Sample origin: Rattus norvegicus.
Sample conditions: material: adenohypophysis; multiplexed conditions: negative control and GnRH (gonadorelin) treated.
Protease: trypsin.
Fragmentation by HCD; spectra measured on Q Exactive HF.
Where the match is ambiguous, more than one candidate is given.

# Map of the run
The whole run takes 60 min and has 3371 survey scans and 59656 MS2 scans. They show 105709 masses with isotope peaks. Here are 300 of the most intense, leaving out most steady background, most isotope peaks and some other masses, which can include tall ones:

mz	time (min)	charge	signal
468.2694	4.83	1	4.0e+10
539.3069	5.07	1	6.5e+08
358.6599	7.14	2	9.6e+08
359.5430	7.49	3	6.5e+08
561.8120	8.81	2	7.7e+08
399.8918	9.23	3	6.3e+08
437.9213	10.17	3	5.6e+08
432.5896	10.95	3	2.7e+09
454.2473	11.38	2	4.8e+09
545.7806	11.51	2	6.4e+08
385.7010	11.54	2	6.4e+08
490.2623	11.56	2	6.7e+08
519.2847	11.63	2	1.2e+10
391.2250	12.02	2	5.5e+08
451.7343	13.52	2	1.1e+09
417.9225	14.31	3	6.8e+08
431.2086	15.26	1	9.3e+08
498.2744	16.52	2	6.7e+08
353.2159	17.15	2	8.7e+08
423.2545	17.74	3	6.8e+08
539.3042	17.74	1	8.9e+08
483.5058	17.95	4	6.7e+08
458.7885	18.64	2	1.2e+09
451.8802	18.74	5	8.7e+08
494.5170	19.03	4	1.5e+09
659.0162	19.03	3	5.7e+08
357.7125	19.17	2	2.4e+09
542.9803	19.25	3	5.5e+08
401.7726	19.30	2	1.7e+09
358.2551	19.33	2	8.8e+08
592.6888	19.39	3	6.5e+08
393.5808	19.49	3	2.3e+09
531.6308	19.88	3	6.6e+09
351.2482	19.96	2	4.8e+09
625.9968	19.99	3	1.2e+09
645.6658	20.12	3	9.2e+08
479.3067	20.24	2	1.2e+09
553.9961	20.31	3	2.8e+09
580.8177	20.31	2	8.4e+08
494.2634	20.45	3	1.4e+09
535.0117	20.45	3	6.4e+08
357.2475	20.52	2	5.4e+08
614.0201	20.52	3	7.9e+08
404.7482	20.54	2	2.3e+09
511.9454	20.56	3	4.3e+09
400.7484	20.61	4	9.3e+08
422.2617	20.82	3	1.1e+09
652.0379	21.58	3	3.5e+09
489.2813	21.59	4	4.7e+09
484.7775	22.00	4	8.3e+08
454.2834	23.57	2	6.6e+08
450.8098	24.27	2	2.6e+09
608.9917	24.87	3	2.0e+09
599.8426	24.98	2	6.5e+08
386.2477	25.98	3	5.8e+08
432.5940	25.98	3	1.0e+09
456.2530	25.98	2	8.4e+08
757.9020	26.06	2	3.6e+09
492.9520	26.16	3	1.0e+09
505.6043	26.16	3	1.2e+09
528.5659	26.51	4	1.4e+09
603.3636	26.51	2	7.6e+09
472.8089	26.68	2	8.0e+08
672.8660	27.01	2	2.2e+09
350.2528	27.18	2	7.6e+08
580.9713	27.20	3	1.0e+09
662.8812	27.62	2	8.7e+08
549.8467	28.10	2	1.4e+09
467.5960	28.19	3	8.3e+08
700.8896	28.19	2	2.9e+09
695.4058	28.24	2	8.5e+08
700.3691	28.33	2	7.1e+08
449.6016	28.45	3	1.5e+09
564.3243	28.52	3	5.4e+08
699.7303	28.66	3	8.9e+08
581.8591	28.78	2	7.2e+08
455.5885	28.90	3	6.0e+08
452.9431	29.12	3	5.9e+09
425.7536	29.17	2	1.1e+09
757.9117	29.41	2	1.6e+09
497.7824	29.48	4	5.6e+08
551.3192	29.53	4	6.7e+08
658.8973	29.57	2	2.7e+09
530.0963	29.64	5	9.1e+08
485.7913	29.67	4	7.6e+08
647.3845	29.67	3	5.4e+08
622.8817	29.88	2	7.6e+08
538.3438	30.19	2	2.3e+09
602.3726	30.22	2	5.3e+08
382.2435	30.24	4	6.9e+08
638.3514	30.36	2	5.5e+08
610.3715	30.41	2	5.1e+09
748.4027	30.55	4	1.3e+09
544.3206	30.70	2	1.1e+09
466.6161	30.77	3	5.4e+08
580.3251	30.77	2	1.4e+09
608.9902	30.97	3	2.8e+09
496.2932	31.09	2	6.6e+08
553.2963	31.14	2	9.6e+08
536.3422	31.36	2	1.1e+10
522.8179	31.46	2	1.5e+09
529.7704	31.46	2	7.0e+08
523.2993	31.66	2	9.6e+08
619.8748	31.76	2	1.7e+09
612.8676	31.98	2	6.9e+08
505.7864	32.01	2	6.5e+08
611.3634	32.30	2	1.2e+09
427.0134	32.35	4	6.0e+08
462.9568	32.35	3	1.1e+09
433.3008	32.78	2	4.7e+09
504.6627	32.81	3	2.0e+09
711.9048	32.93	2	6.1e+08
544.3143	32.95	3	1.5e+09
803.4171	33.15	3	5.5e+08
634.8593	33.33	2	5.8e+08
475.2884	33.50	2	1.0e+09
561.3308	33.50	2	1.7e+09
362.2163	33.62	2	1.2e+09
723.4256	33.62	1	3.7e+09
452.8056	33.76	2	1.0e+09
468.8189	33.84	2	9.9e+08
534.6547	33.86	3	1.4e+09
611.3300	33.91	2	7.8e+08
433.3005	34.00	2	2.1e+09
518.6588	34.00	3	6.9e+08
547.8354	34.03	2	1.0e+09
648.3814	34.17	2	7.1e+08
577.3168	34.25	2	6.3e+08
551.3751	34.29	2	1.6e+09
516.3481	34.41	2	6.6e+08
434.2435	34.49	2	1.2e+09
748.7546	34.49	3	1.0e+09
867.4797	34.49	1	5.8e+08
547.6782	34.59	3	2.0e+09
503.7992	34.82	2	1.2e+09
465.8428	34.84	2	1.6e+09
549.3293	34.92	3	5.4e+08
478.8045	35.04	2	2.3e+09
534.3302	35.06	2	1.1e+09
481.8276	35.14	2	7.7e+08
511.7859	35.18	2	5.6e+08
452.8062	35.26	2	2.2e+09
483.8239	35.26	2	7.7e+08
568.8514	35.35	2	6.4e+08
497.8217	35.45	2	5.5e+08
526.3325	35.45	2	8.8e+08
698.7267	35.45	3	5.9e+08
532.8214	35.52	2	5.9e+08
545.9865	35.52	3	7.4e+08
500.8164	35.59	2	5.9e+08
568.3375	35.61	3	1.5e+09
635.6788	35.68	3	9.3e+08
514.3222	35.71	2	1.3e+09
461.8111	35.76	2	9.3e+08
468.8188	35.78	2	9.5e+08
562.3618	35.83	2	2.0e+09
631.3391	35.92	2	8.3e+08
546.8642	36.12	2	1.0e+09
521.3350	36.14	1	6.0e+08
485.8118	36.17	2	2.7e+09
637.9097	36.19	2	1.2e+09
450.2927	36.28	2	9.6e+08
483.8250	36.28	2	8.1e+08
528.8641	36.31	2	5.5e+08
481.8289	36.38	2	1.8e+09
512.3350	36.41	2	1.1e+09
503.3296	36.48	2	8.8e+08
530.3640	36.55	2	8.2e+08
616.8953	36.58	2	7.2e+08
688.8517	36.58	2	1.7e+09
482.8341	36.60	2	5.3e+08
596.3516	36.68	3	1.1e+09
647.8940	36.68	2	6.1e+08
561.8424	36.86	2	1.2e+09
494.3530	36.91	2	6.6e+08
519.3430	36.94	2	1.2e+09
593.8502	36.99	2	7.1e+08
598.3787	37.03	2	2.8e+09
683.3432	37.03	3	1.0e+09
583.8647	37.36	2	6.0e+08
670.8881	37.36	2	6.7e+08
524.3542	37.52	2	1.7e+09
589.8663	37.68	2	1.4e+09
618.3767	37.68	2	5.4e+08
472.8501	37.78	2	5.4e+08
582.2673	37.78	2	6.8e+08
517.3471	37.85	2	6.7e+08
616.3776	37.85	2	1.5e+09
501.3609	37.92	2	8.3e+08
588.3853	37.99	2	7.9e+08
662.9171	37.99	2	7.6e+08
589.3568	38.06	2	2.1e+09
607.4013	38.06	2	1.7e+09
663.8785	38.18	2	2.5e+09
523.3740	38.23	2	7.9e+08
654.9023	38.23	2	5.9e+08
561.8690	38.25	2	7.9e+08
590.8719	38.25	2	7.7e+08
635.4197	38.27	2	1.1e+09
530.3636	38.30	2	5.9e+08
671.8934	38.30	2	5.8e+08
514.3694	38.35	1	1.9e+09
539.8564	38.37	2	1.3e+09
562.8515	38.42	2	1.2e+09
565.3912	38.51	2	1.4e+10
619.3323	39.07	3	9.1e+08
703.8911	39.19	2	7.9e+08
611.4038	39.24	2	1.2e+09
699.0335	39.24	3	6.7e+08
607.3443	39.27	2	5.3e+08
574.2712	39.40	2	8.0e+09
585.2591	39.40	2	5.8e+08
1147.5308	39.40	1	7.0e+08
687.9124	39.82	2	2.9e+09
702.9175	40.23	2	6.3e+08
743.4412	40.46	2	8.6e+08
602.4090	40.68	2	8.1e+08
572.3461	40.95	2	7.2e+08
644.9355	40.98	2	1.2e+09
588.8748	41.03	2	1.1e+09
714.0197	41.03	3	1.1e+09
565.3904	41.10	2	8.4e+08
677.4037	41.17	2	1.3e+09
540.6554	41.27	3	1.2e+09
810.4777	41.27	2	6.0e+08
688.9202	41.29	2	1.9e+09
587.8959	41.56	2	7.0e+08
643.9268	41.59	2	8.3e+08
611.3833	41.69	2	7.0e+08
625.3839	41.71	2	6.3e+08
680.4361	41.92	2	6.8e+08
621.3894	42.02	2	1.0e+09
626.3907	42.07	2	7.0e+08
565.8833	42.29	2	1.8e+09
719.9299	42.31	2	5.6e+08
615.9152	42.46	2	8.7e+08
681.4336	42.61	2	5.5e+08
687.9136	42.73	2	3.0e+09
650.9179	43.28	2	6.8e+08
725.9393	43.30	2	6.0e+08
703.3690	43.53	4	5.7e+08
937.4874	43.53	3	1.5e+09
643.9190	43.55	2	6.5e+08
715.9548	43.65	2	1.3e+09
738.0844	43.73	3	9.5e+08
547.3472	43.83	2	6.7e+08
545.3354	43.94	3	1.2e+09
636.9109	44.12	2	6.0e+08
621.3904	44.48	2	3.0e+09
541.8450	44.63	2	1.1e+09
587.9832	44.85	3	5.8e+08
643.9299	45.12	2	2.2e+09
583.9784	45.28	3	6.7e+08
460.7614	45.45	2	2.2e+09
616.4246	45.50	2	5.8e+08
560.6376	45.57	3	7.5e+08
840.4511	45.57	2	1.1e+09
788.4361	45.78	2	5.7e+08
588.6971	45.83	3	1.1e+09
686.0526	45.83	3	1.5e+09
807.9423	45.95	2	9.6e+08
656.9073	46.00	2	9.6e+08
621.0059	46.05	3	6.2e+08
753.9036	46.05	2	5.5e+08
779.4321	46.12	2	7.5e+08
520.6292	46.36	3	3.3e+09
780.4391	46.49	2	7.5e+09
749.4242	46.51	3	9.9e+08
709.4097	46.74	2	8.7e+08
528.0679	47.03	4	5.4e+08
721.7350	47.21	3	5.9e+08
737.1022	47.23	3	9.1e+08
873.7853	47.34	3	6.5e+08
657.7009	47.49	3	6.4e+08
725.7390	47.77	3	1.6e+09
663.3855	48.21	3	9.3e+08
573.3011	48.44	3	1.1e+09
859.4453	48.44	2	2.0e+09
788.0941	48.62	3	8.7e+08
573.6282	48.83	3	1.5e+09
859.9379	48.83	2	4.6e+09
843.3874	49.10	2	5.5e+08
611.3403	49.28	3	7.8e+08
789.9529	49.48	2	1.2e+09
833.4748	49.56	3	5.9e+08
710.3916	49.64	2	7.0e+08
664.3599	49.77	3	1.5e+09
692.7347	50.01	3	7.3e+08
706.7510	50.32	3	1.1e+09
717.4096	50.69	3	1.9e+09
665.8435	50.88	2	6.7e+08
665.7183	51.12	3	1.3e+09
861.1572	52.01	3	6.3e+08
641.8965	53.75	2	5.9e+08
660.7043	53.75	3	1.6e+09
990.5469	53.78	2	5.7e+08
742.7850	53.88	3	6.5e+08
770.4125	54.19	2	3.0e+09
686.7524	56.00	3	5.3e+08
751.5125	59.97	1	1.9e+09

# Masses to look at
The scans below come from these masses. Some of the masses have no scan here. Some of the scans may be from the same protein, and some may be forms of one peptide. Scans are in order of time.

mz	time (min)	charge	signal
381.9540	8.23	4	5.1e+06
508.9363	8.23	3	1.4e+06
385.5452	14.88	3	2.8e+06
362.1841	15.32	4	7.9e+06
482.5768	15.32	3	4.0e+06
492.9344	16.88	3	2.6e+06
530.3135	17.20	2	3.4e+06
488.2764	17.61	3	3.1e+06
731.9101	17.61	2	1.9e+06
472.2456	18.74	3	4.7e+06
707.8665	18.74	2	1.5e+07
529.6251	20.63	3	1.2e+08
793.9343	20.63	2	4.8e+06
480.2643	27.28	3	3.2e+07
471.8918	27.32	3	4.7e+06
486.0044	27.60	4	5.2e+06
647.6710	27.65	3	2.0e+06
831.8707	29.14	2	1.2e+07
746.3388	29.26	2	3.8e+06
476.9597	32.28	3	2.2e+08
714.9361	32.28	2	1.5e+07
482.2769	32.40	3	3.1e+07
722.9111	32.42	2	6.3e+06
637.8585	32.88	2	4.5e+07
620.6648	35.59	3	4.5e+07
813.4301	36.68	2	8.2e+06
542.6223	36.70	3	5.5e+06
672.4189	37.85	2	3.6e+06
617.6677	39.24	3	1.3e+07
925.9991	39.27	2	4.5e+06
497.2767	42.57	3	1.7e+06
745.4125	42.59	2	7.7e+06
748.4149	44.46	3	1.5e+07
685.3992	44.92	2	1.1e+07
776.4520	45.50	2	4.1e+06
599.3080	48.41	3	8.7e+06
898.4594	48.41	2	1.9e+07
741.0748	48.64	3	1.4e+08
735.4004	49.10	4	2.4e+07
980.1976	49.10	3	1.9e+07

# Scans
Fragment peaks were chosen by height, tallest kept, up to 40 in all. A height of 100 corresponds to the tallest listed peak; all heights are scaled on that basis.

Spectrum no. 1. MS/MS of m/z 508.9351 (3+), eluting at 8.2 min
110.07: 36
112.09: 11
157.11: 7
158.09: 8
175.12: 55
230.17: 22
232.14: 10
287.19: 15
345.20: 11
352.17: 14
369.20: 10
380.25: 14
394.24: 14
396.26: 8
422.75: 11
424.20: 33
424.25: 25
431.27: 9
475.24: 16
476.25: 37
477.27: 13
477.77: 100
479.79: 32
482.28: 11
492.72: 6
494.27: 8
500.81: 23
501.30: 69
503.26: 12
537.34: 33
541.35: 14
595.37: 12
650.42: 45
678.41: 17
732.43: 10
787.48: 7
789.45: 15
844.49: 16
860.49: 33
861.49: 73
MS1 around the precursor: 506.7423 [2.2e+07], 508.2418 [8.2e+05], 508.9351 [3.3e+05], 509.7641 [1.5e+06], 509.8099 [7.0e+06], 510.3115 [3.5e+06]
What each peak is:
y1 175.12
y5 541.35
y6 678.41
b5²⁺ 424.20
y1-H2O 157.11
y1-NH3 158.09
precursor-NH3³⁺ 503.26
immonium H 110.07
immonium R-NH3 112.09
intact tag 230.17
Possible identities:
* (+229.16)-RC(+57.02)GEDHPAVVR 0.90

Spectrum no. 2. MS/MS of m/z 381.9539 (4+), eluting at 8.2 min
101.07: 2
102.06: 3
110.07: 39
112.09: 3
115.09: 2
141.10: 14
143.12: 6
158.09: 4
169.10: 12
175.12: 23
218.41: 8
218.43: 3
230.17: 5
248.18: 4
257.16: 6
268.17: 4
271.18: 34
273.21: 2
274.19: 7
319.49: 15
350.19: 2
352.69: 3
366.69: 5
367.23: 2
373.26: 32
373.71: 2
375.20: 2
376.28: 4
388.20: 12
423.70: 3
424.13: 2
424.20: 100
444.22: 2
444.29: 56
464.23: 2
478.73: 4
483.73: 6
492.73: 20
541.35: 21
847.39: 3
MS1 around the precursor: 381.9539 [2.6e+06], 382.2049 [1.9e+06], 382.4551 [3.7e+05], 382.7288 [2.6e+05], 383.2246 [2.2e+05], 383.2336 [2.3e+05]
Same neutral mass as scan 1, in a different charge state and at about the same time. Shared peaks include that scan's b5²⁺, y1 and y5.
What each peak is:
y1 175.12
y2 274.19
y3 373.26
y4 444.29
y5 541.35
y5²⁺ 271.18
b4²⁺ 366.69
b5 847.39
b5²⁺ 424.20
b6²⁺ 492.73
y1-NH3 158.09
y2-NH3 257.16
b6-H2O²⁺ 483.73
int PA-CO 141.10
int PA 169.10
int PAV 268.17
int PAVV 367.23
immonium E 102.06
immonium H 110.07
immonium R-NH3 112.09
intact tag 230.17
Possible identities:
* (+229.16)-RC(+57.02)GEDHPAVVR 0.99

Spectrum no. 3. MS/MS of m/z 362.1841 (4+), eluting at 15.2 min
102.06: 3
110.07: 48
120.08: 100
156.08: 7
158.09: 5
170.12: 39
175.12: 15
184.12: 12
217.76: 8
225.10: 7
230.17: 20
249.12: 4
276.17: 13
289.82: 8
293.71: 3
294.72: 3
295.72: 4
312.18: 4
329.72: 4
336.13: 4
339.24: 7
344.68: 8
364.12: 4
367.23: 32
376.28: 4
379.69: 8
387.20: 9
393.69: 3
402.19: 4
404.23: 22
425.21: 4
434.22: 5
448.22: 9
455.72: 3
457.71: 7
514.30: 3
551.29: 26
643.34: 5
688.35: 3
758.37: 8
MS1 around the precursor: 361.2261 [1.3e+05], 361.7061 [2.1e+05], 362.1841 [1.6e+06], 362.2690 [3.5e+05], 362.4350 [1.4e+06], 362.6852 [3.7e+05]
What each peak is:
y1 175.12
y2 276.17
y3 404.23
y4 551.29
y5 688.35
y5²⁺ 344.68
y6²⁺ 402.19
b1 367.23
b1²⁺ 184.12
b2 514.30
b3 643.34
b4 758.37
b4²⁺ 379.69
b5²⁺ 448.22
y1-NH3 158.09
y3-NH3 387.20
y7-H2O²⁺ 457.71
a1 339.24
immonium E 102.06
immonium H 110.07
immonium F 120.08
intact tag 230.17
Possible identities:
* (+229.16)-HFEN(+0.98)HFQTR 0.99

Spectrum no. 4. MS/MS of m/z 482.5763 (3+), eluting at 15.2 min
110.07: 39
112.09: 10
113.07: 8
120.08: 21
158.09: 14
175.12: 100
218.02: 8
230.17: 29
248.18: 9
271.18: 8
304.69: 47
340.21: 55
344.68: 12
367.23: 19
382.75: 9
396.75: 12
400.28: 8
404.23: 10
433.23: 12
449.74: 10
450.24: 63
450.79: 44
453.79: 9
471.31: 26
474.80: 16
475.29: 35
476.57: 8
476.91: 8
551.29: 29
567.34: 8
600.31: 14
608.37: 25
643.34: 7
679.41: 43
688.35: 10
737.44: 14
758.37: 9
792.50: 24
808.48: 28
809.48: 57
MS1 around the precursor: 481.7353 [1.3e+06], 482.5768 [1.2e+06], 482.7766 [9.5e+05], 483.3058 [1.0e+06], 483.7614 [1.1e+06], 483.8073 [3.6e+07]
Same neutral mass as scan 3, at another charge and at about the same time. Recurring here: scan 3's b1, b3, b4, y1, y3, y4, y5 and y5²⁺.
What each peak is:
y1 175.12
y3 404.23
y4 551.29
y5 688.35
y5²⁺ 344.68
b1 367.23
b3 643.34
b4 758.37
y1-NH3 158.09
precursor-H2O³⁺ 476.57
immonium H 110.07
immonium R-NH3 112.09
immonium F 120.08
intact tag 230.17
precursor-H2O³⁺ iso1 476.91
Possible identities:
* (+229.16)-HFEN(+0.98)HFQTR 0.99

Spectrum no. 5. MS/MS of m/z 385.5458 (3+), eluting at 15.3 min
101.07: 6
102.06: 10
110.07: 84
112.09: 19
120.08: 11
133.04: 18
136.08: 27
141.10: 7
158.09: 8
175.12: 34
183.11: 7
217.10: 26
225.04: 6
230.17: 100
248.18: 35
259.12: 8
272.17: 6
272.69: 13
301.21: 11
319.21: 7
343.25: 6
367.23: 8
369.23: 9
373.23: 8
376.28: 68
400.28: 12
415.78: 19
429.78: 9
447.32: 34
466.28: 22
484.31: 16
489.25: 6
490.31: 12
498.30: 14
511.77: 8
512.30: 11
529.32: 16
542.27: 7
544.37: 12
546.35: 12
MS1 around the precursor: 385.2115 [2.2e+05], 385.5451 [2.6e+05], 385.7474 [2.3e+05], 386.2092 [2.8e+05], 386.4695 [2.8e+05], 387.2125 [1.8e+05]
What each peak is:
y1 175.12
y2 272.17
y3 369.23
y4 466.28
b1 301.21
b2 400.28
b3 529.32
y1-NH3 158.09
immonium E 102.06
immonium R-NH3 112.09
immonium C(cam) 133.04
intact tag 230.17
Possible identities:
* (+229.16)-AVEC(+57.02)PPPR 0.99

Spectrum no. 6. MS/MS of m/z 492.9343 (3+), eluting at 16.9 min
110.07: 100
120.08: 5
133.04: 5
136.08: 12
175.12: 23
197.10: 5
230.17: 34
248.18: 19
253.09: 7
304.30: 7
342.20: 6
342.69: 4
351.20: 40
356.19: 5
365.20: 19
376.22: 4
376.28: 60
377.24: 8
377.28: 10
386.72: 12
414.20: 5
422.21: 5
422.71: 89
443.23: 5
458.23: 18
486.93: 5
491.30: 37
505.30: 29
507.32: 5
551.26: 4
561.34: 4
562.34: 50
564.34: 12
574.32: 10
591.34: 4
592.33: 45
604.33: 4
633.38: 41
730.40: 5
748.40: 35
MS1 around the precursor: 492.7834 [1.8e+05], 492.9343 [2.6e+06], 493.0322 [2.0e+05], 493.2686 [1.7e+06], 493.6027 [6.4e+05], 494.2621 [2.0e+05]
What each peak is: none
Possible identities: none found

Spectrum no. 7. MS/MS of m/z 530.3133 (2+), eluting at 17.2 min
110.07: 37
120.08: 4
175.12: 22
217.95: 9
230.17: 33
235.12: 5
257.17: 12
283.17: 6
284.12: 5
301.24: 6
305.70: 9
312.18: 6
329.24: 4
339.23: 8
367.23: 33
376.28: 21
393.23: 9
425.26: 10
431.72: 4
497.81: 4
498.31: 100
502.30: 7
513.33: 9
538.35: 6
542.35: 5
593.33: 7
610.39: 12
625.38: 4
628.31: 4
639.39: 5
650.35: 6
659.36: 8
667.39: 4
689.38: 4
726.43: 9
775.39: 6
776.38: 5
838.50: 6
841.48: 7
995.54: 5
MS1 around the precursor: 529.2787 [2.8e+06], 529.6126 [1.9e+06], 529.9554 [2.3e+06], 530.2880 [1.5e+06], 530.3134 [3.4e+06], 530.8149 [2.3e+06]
What each peak is:
y1 175.12
b1 329.24
b4 542.35
b5 689.38
y7-CH4SO 667.39
a1 301.24
precursor-CH4SO²⁺ 498.31
intact tag 230.17
Possible identities:
* (+229.16)-VAAAM(+15.99)PVR 0.90
Likely interfering peptide: (+229.16)-HPEGPDSTILHR (3+), giving y2 312.18, y3 425.26, y4 538.35, b3 593.33, y5 639.39, b4 650.35, y6 726.43

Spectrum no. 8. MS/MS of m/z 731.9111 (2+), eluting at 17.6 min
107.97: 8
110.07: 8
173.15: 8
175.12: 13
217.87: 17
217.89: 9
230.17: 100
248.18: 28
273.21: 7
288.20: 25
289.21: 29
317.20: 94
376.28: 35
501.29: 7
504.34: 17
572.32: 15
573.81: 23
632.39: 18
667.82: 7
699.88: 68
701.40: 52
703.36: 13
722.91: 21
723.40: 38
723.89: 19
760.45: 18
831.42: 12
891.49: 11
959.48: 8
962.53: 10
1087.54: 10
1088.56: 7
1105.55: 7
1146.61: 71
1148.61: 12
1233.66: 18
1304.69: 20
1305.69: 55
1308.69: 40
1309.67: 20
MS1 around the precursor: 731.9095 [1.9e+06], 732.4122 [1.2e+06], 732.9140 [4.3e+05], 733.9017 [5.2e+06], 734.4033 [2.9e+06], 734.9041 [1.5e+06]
What each peak is:
y1 376.28
y2 504.34
y3 632.39
y4 760.45
y5 891.49
y6 962.53
y8 1146.61
y8²⁺ 573.81
b1 317.20
b3 501.29
b4 572.32
b5 703.36
b6 831.42
b7 959.48
b8 1087.54
a1 289.21
precursor-H2O²⁺ 722.91
intact tag 230.17
Possible identities:
* (+229.16)-SPSAMQQQK(+229.16) 0.99

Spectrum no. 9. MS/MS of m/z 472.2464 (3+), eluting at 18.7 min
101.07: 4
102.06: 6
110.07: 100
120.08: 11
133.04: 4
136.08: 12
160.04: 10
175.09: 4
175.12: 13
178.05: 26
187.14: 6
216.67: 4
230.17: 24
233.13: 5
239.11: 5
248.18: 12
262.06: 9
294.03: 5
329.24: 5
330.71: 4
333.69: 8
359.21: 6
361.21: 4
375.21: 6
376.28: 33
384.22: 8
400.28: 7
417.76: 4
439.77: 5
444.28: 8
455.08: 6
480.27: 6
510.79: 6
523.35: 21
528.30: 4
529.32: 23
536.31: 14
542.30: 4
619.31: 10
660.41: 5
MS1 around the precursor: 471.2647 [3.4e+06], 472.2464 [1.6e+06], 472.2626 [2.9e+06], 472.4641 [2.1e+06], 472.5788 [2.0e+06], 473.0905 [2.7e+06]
What each peak is:
y1 376.28
y2 536.31
b3 619.31
immonium Q 101.07
immonium C(cam) 133.04
immonium Y 136.08
intact tag 230.17
Possible identities:
* (+229.16)-QTC(+57.02)PYC(+57.02)K(+229.16) 0.90

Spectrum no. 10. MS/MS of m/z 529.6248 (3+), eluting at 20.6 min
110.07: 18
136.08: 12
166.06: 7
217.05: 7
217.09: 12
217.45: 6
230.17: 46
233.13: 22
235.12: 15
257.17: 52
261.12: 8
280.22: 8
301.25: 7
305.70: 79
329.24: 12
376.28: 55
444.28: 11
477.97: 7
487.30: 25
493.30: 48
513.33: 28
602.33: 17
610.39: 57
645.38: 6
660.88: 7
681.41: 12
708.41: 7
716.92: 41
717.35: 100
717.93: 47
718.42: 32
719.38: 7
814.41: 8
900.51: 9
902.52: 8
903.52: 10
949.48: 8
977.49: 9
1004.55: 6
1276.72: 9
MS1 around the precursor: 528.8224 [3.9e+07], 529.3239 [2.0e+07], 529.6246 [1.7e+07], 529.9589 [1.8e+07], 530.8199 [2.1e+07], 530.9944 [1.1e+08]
What each peak is:
y1 376.28
y2 513.33
y2²⁺ 257.17
y3 610.39
y3²⁺ 305.70
b1 329.24
b4 602.33
b6 814.41
b7 977.49
a1 301.25
a7 949.48
int PY-CO 233.13
int PH 235.12
int PY 261.12
immonium H 110.07
immonium Y 136.08
intact tag 230.17
Possible identities:
* (+229.16)-VSGEDPYPHK(+229.16) 0.99

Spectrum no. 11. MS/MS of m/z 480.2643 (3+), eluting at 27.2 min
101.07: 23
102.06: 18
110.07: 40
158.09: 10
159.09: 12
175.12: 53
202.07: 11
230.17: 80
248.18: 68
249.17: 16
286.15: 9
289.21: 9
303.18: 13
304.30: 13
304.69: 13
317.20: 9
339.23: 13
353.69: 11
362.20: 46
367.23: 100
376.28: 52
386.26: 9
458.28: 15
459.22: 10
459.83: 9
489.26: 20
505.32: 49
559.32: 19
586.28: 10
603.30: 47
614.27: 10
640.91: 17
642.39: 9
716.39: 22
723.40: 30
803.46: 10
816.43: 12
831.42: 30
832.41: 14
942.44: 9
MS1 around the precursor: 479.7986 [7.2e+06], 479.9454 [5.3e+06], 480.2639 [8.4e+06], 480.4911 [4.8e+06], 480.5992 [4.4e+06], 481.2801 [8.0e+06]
What each peak is:
y1 175.12
y2 303.18
y3 489.26
y4 603.30
y5 716.39
y6 831.42
b1 367.23
b3²⁺ 304.69
b4 723.40
b4²⁺ 362.20
y1-NH3 158.09
y2-NH3 286.15
y4-NH3 586.28
y7-NH3 942.44
b4-NH3²⁺ 353.69
a1 339.23
immonium Q 101.07
immonium H 110.07
immonium W 159.09
intact tag 230.17
Possible identities:
* (+229.16)-HIQDLNWQR 0.99

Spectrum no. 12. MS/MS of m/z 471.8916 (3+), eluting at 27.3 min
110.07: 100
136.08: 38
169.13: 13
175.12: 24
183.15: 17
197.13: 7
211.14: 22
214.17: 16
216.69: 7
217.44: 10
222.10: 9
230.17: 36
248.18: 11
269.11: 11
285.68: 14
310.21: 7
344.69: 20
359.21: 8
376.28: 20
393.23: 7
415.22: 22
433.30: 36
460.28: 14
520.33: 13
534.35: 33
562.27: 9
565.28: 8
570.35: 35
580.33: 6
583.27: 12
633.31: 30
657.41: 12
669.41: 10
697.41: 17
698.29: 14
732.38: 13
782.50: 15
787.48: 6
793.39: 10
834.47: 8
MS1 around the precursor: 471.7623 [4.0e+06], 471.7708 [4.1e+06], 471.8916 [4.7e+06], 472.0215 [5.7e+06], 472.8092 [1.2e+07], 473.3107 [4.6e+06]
What each peak is:
y1 175.12
y4 583.27
y5 698.29
b1 393.23
immonium H 110.07
immonium Y 136.08
intact tag 230.17
Possible identities:
* (+229.16)-YWHDTC(+57.02)FR 0.99

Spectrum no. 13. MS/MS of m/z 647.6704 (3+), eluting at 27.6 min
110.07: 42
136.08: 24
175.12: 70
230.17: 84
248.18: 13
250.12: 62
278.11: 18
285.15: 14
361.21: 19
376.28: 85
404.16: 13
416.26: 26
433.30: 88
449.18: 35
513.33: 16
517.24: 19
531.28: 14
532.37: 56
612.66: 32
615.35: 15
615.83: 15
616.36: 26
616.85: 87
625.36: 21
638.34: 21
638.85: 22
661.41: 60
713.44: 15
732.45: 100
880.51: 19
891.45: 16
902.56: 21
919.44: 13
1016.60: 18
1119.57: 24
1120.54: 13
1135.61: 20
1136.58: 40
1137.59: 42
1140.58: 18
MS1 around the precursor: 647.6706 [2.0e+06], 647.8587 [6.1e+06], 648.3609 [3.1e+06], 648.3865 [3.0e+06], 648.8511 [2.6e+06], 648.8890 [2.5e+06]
What each peak is:
y1 376.28
y2 513.33
y4 713.44
y7-NH3²⁺ 531.28
immonium H 110.07
intact tag 230.17
Possible identities:
* (+229.16)-LC(+57.02)EAC(+57.02)PMHSLHK(+229.16) 0.90

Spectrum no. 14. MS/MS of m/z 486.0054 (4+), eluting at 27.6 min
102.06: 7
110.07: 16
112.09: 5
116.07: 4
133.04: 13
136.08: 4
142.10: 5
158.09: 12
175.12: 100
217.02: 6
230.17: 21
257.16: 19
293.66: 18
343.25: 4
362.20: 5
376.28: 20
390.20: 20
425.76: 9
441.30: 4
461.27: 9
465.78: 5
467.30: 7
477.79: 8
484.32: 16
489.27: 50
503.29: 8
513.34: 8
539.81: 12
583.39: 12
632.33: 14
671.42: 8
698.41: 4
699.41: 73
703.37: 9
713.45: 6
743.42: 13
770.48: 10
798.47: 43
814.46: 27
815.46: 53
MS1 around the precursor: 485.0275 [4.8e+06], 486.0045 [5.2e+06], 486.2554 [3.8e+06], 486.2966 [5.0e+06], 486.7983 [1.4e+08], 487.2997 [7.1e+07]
Same neutral mass as scan 13, at another charge and at about the same time. The peaks in common include scan 13's y1, y2 and y4.
What each peak is:
y1 376.28
y2 513.34
y4 713.45
y5²⁺ 425.76
y7²⁺ 539.81
b1 343.25
b2 503.29
b3 632.33
b4 703.37
immonium E 102.06
immonium H 110.07
immonium C(cam) 133.04
intact tag 230.17
Possible identities:
* (+229.16)-LC(+57.02)EAC(+57.02)PMHSLHK(+229.16) 0.99

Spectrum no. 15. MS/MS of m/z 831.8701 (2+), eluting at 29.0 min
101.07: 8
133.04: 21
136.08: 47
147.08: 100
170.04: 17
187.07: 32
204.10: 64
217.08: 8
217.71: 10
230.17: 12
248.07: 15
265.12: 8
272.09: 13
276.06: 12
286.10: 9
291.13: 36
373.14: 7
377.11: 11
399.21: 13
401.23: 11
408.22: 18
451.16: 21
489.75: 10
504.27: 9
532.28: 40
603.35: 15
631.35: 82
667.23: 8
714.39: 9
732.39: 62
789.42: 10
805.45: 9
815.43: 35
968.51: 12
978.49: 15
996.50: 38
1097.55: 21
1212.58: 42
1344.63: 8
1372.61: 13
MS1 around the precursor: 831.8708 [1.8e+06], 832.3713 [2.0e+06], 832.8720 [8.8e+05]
What each peak is:
y1 147.08
y2 204.10
y3 291.13
y4 451.16
b2 401.23
b3 532.28
b4 631.35
b5 732.39
b7 996.50
b8 1097.55
b9 1212.58
b10 1372.61
y2-NH3 187.07
b5-H2O 714.39
b6-H2O 815.43
b7-H2O 978.49
a4 603.35
a7 968.51
int TD 217.08
int C(+57.02)S 248.07
int TY 265.12
int DC(+57.02) 276.06
int TDC(+57.02) 377.11
immonium Q 101.07
immonium C(cam) 133.04
immonium Y 136.08
intact tag 230.17
Possible identities:
* (+229.16)-GNMVTTYTDC(+57.02)SGQ 0.99

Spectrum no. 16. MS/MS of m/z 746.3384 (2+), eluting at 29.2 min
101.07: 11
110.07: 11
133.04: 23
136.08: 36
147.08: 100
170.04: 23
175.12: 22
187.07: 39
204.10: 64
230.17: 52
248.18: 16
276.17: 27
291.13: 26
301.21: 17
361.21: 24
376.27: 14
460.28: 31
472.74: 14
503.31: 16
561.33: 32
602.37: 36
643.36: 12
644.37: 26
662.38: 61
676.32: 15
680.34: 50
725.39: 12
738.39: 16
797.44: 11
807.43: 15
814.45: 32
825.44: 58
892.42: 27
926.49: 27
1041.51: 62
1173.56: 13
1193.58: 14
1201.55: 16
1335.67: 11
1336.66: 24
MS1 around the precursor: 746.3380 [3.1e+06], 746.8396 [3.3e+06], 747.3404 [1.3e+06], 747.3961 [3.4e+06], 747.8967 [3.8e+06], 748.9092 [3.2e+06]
Compared with scan 15, the neutral mass is about 171.06 Da lighter. Shared peaks include that scan's y1, y2 and y3. Shifted by that mass: scan 15's b3 to 361.21 (b1 here), b4 to 460.28 (b2 here), b5 to 561.33 (b3 here), b7 to 825.44 (b5 here), b8 to 926.49 (b6 here).
What each peak is:
y1 147.08
y2 204.10
y3 291.13
b1 361.21
b2 460.28
b3 561.33
b4 662.38
b5 825.44
b6 926.49
b7 1041.51
b8 1201.55
y2-NH3 187.07
b4-H2O 644.37
b5-H2O 807.43
a5 797.44
immonium Q 101.07
immonium C(cam) 133.04
immonium Y 136.08
intact tag 230.17
Possible identities:
* (+229.16)-MVTTYTDC(+57.02)SGQ 0.99

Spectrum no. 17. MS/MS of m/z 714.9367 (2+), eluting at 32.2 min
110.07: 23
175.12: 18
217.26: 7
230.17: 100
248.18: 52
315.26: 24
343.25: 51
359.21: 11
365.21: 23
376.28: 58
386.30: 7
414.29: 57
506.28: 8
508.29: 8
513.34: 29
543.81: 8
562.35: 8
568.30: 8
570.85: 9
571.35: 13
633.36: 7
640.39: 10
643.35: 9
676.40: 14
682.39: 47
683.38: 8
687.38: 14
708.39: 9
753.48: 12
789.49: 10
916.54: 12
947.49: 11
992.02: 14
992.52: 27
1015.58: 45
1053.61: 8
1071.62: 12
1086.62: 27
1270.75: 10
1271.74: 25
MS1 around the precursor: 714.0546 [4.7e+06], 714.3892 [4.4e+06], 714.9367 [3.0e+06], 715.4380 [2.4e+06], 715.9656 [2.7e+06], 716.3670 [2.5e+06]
What each peak is:
y1 376.28
y2 513.34
y3 676.40
y4 789.49
y6 1015.58
y6²⁺ 508.29
y7 1086.62
y7²⁺ 543.81
b1 343.25
b2 414.29
b4 640.39
b5 753.48
b6 916.54
a1 315.26
a2 386.30
immonium H 110.07
intact tag 230.17
Possible identities:
* (+229.16)-IAPELYHK(+229.16) 0.99

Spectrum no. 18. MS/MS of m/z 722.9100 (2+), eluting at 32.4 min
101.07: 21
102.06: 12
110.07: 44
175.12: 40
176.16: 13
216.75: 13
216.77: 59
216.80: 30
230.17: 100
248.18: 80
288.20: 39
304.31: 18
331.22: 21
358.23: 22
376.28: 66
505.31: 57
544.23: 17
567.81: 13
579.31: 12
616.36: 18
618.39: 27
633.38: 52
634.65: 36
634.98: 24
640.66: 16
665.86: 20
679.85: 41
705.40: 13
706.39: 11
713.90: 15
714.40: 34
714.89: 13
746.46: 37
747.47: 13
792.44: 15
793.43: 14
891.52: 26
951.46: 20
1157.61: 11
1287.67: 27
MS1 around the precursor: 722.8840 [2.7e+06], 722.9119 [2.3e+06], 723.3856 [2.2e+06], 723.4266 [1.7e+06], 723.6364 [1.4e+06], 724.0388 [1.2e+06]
What each peak is:
y1 175.12
y2 288.20
b1 331.22
b5 792.44
b6 891.52
b8 1157.61
b8²⁺ 579.31
precursor-H2O²⁺ 713.90
precursor-NH3²⁺ 714.40
immonium E 102.06
immonium H 110.07
intact tag 230.17
Possible identities:
* (+229.16)-TAYNLVHELR 0.99

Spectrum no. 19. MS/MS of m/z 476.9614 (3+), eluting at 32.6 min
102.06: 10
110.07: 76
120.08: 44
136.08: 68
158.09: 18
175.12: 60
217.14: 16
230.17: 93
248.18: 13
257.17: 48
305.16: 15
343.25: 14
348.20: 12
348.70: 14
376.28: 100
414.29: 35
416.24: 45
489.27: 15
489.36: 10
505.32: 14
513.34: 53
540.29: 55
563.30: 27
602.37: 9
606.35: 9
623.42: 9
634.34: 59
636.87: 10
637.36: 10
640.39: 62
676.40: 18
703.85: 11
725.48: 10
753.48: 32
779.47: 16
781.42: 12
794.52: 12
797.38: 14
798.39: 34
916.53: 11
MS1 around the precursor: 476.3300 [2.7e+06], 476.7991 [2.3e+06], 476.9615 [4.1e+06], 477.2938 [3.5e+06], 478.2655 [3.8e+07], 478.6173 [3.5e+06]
The same neutral mass as scan 17, in a different charge state and at about the same time. Shared peaks include scan 17's b1, b2, b4, b5, b6, y1, y2 and y3.
What each peak is:
y1 376.28
y2 513.34
y2²⁺ 257.17
y3 676.40
b1 343.25
b2 414.29
b4 640.39
b5 753.48
b6 916.53
a5 725.48
immonium E 102.06
immonium H 110.07
immonium Y 136.08
intact tag 230.17
Possible identities:
* (+229.16)-IAPELYHK(+229.16) 0.99

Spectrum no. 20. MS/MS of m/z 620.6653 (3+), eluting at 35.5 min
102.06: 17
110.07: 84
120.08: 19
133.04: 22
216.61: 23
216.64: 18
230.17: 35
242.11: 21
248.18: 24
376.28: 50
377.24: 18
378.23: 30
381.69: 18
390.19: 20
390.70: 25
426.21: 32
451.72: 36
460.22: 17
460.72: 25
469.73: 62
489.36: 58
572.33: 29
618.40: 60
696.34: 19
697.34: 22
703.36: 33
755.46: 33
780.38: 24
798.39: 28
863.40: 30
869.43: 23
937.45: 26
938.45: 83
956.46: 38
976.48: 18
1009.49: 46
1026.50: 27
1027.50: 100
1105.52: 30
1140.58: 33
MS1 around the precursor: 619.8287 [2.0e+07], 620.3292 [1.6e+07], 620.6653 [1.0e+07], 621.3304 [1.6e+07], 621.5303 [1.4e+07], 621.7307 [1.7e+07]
What each peak is:
y1 376.28
y2 489.36
y3 618.40
y4 755.46
y4²⁺ 378.23
b3 572.33
b4 703.36
b5 863.40
b6 976.48
b7 1105.52
y7-NH3 1140.58
immonium E 102.06
immonium H 110.07
immonium C(cam) 133.04
intact tag 230.17
Possible identities:
* (+229.16)-DQVMC(+57.02)IEHEIK(+229.16) 0.99

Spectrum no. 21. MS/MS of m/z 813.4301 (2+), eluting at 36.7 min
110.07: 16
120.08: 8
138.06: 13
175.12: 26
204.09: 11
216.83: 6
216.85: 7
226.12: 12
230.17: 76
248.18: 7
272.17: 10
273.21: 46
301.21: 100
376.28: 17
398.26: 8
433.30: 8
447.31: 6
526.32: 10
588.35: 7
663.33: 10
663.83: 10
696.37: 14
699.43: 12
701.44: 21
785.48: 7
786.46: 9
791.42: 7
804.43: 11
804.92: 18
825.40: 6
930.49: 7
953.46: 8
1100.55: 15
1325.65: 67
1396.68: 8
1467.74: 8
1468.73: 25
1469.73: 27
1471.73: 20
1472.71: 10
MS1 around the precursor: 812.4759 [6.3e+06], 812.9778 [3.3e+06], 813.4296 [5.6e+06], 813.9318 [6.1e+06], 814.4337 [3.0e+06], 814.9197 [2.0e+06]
What each peak is:
y1 175.12
y6 696.37
y7 825.40
y8 953.46
y9 1100.55
y11 1325.65
y11²⁺ 663.33
b1 301.21
b2 398.26
b3 526.32
b6 930.49
a1 273.21
precursor-H2O²⁺ 804.43
precursor-NH3²⁺ 804.92
int PQ 226.12
immonium F 120.08
intact tag 230.17
y11²⁺ iso1 663.83
Possible identities:
* (+229.16)-APQFQESVTSFR 0.99

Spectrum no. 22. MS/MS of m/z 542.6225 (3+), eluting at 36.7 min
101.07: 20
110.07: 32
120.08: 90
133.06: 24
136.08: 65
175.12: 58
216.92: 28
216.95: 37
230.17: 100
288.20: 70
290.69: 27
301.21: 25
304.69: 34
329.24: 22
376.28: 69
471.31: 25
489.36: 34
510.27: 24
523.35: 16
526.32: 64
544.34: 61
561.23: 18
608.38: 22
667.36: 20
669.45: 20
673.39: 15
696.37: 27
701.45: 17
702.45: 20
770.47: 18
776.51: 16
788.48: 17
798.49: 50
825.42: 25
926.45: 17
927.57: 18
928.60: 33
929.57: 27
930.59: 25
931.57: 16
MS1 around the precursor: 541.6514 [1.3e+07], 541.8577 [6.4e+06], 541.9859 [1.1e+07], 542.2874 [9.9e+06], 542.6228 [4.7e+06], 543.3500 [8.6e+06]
The same neutral mass as scan 21, at another charge and at about the same time. The peaks in common include scan 21's b1, b3, y1, y6 and y7.
What each peak is:
y1 175.12
y4 510.27
y6 696.37
y7 825.42
b1 301.21
b3 526.32
b4 673.39
immonium Q 101.07
immonium F 120.08
intact tag 230.17
Possible identities:
* (+229.16)-APQFQESVTSFR 0.99

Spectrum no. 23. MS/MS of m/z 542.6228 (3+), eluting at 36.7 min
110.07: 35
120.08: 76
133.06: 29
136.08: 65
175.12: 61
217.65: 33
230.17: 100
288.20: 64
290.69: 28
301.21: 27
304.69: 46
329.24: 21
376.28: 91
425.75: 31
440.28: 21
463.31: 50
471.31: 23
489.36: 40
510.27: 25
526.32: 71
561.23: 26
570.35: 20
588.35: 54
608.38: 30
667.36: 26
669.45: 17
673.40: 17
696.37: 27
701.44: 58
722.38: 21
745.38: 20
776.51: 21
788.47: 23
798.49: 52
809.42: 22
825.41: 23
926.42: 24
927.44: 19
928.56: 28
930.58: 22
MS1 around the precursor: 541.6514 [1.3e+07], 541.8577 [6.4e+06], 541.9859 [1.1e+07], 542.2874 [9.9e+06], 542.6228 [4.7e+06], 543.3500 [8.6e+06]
The same precursor as scan 22 and at about the same time. Shared peaks include that scan's b1, b3, y1, y4, y6 and y7.
What each peak is:
y1 175.12
y4 510.27
y6 696.37
y7 825.41
b1 301.21
b3 526.32
immonium F 120.08
intact tag 230.17
Possible identities:
* (+229.16)-APQFQESVTSFR 0.99

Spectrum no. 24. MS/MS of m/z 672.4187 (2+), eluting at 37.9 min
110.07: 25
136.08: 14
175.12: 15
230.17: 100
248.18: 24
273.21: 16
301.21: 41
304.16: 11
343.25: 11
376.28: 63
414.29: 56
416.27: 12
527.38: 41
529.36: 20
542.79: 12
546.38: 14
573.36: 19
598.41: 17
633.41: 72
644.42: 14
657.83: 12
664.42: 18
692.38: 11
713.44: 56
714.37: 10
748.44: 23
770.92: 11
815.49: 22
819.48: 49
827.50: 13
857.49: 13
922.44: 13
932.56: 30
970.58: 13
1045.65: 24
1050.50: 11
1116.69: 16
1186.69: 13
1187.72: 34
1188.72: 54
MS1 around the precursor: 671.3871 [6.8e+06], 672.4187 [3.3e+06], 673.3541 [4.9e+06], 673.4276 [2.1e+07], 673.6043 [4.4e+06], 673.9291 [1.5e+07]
What each peak is:
y1 376.28
y5 815.49
b2 416.27
b3 529.36
intact tag 230.17
Possible identities:
* (+229.16)-SVLPNIDK(+229.16) 0.60

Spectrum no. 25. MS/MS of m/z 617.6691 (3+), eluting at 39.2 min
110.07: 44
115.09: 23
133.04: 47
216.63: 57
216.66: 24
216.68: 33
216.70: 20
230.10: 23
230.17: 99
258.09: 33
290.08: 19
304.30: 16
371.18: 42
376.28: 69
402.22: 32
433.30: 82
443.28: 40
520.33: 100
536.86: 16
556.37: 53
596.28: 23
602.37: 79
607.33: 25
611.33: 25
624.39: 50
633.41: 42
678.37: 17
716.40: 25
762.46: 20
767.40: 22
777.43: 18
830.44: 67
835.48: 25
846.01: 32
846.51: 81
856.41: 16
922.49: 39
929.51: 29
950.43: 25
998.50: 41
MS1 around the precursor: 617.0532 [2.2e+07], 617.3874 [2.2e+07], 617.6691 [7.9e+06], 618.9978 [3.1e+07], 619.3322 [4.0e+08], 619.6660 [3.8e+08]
What each peak is:
y1 376.28
y2 433.30
y3 520.33
y4 633.41
y5 762.46
y6 922.49
b3 443.28
b4 556.37
b5 716.40
b6 830.44
b7 929.51
immonium C(cam) 133.04
intact tag 230.17
Possible identities:
* (+229.16)-AAALC(+57.02)NVC(+57.02)ELSGK(+229.16) 0.99

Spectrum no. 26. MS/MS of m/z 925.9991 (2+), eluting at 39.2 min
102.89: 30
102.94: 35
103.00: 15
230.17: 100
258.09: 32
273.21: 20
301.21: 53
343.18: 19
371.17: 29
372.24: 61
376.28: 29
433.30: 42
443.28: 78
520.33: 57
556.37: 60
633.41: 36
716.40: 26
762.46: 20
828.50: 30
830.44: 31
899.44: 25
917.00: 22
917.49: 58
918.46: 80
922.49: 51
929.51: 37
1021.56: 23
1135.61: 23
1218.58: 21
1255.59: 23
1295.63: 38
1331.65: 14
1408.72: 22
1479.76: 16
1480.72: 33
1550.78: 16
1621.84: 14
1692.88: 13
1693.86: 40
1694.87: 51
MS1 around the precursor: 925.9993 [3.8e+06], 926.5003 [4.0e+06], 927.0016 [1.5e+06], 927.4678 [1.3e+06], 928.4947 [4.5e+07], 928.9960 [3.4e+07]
Same neutral mass as scan 25, in a different charge state and at about the same time. Recurring here: that scan's b6, b7, y1, y2, y3, y4, y5 and y6.
What each peak is:
y1 376.28
y2 433.30
y3 520.33
y4 633.41
y5 762.46
y6 922.49
y7 1021.56
y8 1135.61
y9 1295.63
y10 1408.72
y11 1479.76
y12 1550.78
b1 301.21
b2 372.24
b3 443.28
b4 556.37
b5 716.40
b6 830.44
b7 929.51
b9 1218.58
a1 273.21
precursor-H2O²⁺ 917.00
precursor-NH3²⁺ 917.49
intact tag 230.17
Possible identities:
* (+229.16)-AAALC(+57.02)NVC(+57.02)ELSGK(+229.16) 0.99

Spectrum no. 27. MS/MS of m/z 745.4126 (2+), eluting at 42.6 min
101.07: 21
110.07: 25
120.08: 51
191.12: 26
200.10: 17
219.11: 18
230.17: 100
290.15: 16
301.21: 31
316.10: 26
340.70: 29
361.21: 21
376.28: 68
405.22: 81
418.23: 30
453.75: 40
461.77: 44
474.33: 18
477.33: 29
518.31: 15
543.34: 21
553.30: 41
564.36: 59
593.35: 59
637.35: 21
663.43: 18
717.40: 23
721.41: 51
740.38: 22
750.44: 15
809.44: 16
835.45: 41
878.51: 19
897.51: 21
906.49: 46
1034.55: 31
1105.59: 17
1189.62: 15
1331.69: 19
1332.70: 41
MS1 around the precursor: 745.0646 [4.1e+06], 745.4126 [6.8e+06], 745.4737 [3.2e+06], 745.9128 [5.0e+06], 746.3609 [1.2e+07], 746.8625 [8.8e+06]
What each peak is:
y1 376.28
y2 477.33
y3 637.35
y4 750.44
y5 897.51
y7 1189.62
b1 301.21
b4 740.38
b5-H2O 835.45
immonium F 120.08
intact tag 230.17
Possible identities:
* (+229.16)-AYEFLC(+57.02)TK(+229.16) 0.99

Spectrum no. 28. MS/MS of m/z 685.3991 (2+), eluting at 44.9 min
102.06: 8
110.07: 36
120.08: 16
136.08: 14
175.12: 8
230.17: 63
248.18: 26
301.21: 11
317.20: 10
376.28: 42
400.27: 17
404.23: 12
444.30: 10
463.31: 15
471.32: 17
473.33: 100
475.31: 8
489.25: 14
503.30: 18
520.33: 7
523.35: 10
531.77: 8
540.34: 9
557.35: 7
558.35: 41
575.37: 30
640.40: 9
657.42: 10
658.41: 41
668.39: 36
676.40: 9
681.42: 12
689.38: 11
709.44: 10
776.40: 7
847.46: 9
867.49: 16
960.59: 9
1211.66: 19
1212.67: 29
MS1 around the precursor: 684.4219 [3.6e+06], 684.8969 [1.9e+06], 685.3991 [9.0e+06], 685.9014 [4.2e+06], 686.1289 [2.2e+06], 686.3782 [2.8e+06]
What each peak is:
y1 376.28
y2 523.35
y4 681.42
y5 867.49
b1 317.20
b2 404.23
b3 503.30
b4 689.38
b5 776.40
b6 847.46
a3 475.31
precursor-H2O²⁺ 676.40
immonium F 120.08
intact tag 230.17
Possible identities:
* (+229.16)-SSVWSAFK(+229.16) 0.99

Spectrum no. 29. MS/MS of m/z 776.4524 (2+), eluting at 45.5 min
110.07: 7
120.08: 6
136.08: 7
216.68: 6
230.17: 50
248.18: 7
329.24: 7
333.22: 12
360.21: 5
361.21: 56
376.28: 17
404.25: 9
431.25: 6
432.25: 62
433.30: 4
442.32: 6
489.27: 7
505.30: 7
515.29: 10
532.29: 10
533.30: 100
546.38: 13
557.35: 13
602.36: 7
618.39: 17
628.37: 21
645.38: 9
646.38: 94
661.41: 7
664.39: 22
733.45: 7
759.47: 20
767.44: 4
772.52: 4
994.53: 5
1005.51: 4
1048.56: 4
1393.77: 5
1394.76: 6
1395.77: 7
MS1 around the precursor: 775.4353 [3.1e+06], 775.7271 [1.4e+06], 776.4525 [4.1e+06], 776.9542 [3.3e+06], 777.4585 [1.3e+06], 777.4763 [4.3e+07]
What each peak is:
y1 376.28
y5 772.52
b1 361.21
b2 432.25
a1 333.22
a2 404.25
precursor-H2O²⁺ 767.44
immonium F 120.08
intact tag 230.17
Possible identities:
* (+229.16)-MANSFPVLSK(+229.16) 0.90

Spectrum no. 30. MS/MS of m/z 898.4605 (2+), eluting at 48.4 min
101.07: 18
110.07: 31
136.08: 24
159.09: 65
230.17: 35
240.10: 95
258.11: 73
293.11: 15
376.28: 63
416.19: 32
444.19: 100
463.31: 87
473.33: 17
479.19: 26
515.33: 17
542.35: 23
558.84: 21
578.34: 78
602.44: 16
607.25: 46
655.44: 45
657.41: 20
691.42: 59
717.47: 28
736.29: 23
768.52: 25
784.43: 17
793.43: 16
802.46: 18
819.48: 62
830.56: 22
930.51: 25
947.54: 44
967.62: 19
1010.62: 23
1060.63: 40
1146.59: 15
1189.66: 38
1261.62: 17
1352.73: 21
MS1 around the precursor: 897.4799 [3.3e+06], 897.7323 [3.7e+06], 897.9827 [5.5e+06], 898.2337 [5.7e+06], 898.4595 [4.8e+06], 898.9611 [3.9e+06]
What each peak is:
y1 376.28
y2 463.31
y3 578.34
y4 691.42
y5 819.48
y6 947.54
y7 1060.63
y8 1189.66
y9 1352.73
b2 258.11
b3 444.19
b4 607.25
b5 736.29
y5-NH3 802.46
y6-NH3 930.51
b2-H2O 240.10
a3 416.19
int YE 293.11
int WYE 479.19
immonium Q 101.07
immonium Y 136.08
immonium W 159.09
intact tag 230.17
Possible identities:
* (+42.01)-SQWYELQQLDSK(+229.16) 0.99

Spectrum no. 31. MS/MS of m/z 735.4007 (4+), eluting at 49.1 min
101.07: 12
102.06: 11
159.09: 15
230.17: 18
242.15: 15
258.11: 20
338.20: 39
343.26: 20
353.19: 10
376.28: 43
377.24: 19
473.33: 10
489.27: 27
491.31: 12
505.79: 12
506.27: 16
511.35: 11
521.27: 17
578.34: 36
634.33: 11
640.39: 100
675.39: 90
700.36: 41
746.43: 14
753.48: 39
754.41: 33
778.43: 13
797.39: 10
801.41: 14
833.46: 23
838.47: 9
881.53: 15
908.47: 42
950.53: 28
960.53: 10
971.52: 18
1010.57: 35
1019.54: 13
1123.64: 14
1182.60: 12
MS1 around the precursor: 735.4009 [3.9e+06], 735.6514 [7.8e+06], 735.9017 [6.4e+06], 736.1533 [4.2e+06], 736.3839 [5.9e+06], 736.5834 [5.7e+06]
What each peak is:
y1 376.28
y3 578.34
y4 675.39
y4²⁺ 338.20
y5 746.43
y6 833.46
y7 1019.54
y8 1182.60
y14²⁺ 908.47
b1 343.26
b3 511.35
b4 640.39
b5 753.48
b6 881.53
b7 1010.57
b15²⁺ 960.53
int LQ 242.15
int QE 258.11
int PGLTH 506.27
int PGLTHQ 634.33
immonium Q 101.07
immonium E 102.06
immonium W 159.09
intact tag 230.17
Possible identities:
* (+229.16)-LPAELQELPGLTHQYWSAPSDK(+229.16) 0.99

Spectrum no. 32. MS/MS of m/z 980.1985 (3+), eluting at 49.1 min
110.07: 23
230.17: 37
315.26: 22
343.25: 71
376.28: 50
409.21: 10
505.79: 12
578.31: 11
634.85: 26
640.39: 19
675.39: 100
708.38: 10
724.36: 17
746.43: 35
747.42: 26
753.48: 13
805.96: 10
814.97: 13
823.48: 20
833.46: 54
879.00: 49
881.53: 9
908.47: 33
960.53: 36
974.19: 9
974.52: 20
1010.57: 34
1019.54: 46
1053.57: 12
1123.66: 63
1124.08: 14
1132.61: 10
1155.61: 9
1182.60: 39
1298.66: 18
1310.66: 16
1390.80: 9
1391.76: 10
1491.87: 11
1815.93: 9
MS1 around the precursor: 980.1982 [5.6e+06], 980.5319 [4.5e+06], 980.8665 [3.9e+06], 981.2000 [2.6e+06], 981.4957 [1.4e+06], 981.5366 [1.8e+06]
The same neutral mass as scan 31, in a different charge state and at about the same time. The peaks in common include scan 31's b15²⁺, y1, y4, y5, y6, y7, y8 and y14²⁺.
What each peak is:
y1 376.28
y4 675.39
y5 746.43
y6 833.46
y7 1019.54
y8 1182.60
y9 1310.66
y10²⁺ 724.36
y14 1815.93
y14²⁺ 908.47
y21²⁺ 1298.66
b1 343.25
b4 640.39
b5 753.48
b6 881.53
b7 1010.57
b8 1123.66
b12 1491.87
b13²⁺ 814.97
b14²⁺ 879.00
b15²⁺ 960.53
b16²⁺ 1053.57
b18²⁺ 1132.61
b13-H2O²⁺ 805.96
b18-NH3²⁺ 1124.08
a1 315.26
precursor-H2O³⁺ 974.19
precursor-NH3³⁺ 974.52
immonium H 110.07
intact tag 230.17
Possible identities:
* (+229.16)-LPAELQELPGLTHQYWSAPSDK(+229.16) 0.99

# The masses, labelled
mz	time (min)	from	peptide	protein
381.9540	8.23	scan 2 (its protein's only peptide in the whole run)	(+229.16)-RC(+57.02)GEDHPAVVR	Hirip3 (rests on one peptide)
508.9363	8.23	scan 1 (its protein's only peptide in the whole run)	(+229.16)-RC(+57.02)GEDHPAVVR	Hirip3 (rests on one peptide)
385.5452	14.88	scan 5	(+229.16)-AVEC(+57.02)PPPR	Kars1
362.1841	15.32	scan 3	(+229.16)-HFEN(+0.98)HFQTR	Dnajb9
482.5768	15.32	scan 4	(+229.16)-HFEN(+0.98)HFQTR	Dnajb9
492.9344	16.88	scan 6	unlabelled	-
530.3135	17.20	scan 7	(+229.16)-VAAAM(+15.99)PVR	Snw1
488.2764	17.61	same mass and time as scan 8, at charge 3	(+229.16)-SPSAMQQQK(+229.16)	Tbc1d4
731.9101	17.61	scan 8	(+229.16)-SPSAMQQQK(+229.16)	Tbc1d4
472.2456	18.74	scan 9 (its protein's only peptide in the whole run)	(+229.16)-QTC(+57.02)PYC(+57.02)K(+229.16)	Rnf121 (rests on one peptide)
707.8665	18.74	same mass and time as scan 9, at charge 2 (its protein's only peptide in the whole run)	(+229.16)-QTC(+57.02)PYC(+57.02)K(+229.16)	Rnf121 (rests on one peptide)
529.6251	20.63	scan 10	(+229.16)-VSGEDPYPHK(+229.16)	Kars1
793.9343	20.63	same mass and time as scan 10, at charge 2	(+229.16)-VSGEDPYPHK(+229.16)	Kars1
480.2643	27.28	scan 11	(+229.16)-HIQDLNWQR	Bcas2
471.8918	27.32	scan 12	(+229.16)-YWHDTC(+57.02)FR	Fhl1
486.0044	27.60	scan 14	(+229.16)-LC(+57.02)EAC(+57.02)PMHSLHK(+229.16)	Tbc1d4
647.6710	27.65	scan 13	(+229.16)-LC(+57.02)EAC(+57.02)PMHSLHK(+229.16)	Tbc1d4
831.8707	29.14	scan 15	(+229.16)-GNMVTTYTDC(+57.02)SGQ	Dnajb9
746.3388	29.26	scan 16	(+229.16)-MVTTYTDC(+57.02)SGQ	Dnajb9
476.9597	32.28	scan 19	(+229.16)-IAPELYHK(+229.16)	Kars1
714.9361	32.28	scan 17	(+229.16)-IAPELYHK(+229.16)	Kars1
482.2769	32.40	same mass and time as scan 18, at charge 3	(+229.16)-TAYNLVHELR	Trappc11
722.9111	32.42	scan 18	(+229.16)-TAYNLVHELR	Trappc11
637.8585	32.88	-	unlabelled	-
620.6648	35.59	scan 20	(+229.16)-DQVMC(+57.02)IEHEIK(+229.16)	Stat1
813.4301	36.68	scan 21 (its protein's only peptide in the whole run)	(+229.16)-APQFQESVTSFR	Rprd2 (rests on one peptide)
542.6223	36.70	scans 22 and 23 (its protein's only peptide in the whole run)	(+229.16)-APQFQESVTSFR	Rprd2 (rests on one peptide)
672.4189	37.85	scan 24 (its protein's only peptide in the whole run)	(+229.16)-SVLPNIDK(+229.16) (uncertain)	Akap11, if the peptide is right (rests on one peptide)
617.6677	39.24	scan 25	(+229.16)-AAALC(+57.02)NVC(+57.02)ELSGK(+229.16)	Trappc11
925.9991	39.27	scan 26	(+229.16)-AAALC(+57.02)NVC(+57.02)ELSGK(+229.16)	Trappc11
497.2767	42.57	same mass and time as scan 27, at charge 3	(+229.16)-AYEFLC(+57.02)TK(+229.16)	Dnajc13
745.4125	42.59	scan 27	(+229.16)-AYEFLC(+57.02)TK(+229.16)	Dnajc13
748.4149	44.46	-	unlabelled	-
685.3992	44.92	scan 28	(+229.16)-SSVWSAFK(+229.16)	Dnajc13
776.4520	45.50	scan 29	(+229.16)-MANSFPVLSK(+229.16)	Cwc25
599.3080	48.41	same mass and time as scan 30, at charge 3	(+42.01)-SQWYELQQLDSK(+229.16)	Stat1
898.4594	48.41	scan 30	(+42.01)-SQWYELQQLDSK(+229.16)	Stat1
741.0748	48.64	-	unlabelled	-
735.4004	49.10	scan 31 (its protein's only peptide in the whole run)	(+229.16)-LPAELQELPGLTHQYWSAPSDK(+229.16)	Apex1 (rests on one peptide)
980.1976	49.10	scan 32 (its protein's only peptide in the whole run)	(+229.16)-LPAELQELPGLTHQYWSAPSDK(+229.16)	Apex1 (rests on one peptide)

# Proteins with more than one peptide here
- Scans 3, 4, 15 and 16: 3 peptides of DnaJ homolog subfamily B member 9 (Dnajb9, P97554). These scans cover residues 136-144 and 210-222 of its 222 residues.
- Scans 5, 10, 17 and 19: 3 peptides of Lysine--tRNA ligase (Kars1, Q5XIM7). These scans cover residues 118-127, 327-334 and 460-467 of its 626 residues.
- Scans 8, 13 and 14: 2 peptides of TBC1 domain family member 4 (Tbc1d4, D3ZGN0). These scans cover residues 461-472 and 796-804 of its 1308 residues.
- Scans 18, 25 and 26: 2 peptides of Trafficking protein particle complex subunit 11 (Trappc11, D3ZHI8). These scans cover residues 158-170 and 249-258 of its 1193 residues.
- Scans 20 and 30: 2 peptides of Signal transducer and activator of transcription (Stat1, F1M9D6). These scans cover residues 2-13 and 151-161 of its 755 residues.
- Scans 27 and 28: 2 peptides of DnaJ heat shock protein family (Hsp40) member C13 (Dnajc13, A0A8I6AFJ7). These scans cover residues 1357-1364 and 2191-2198 of its 2251 residues.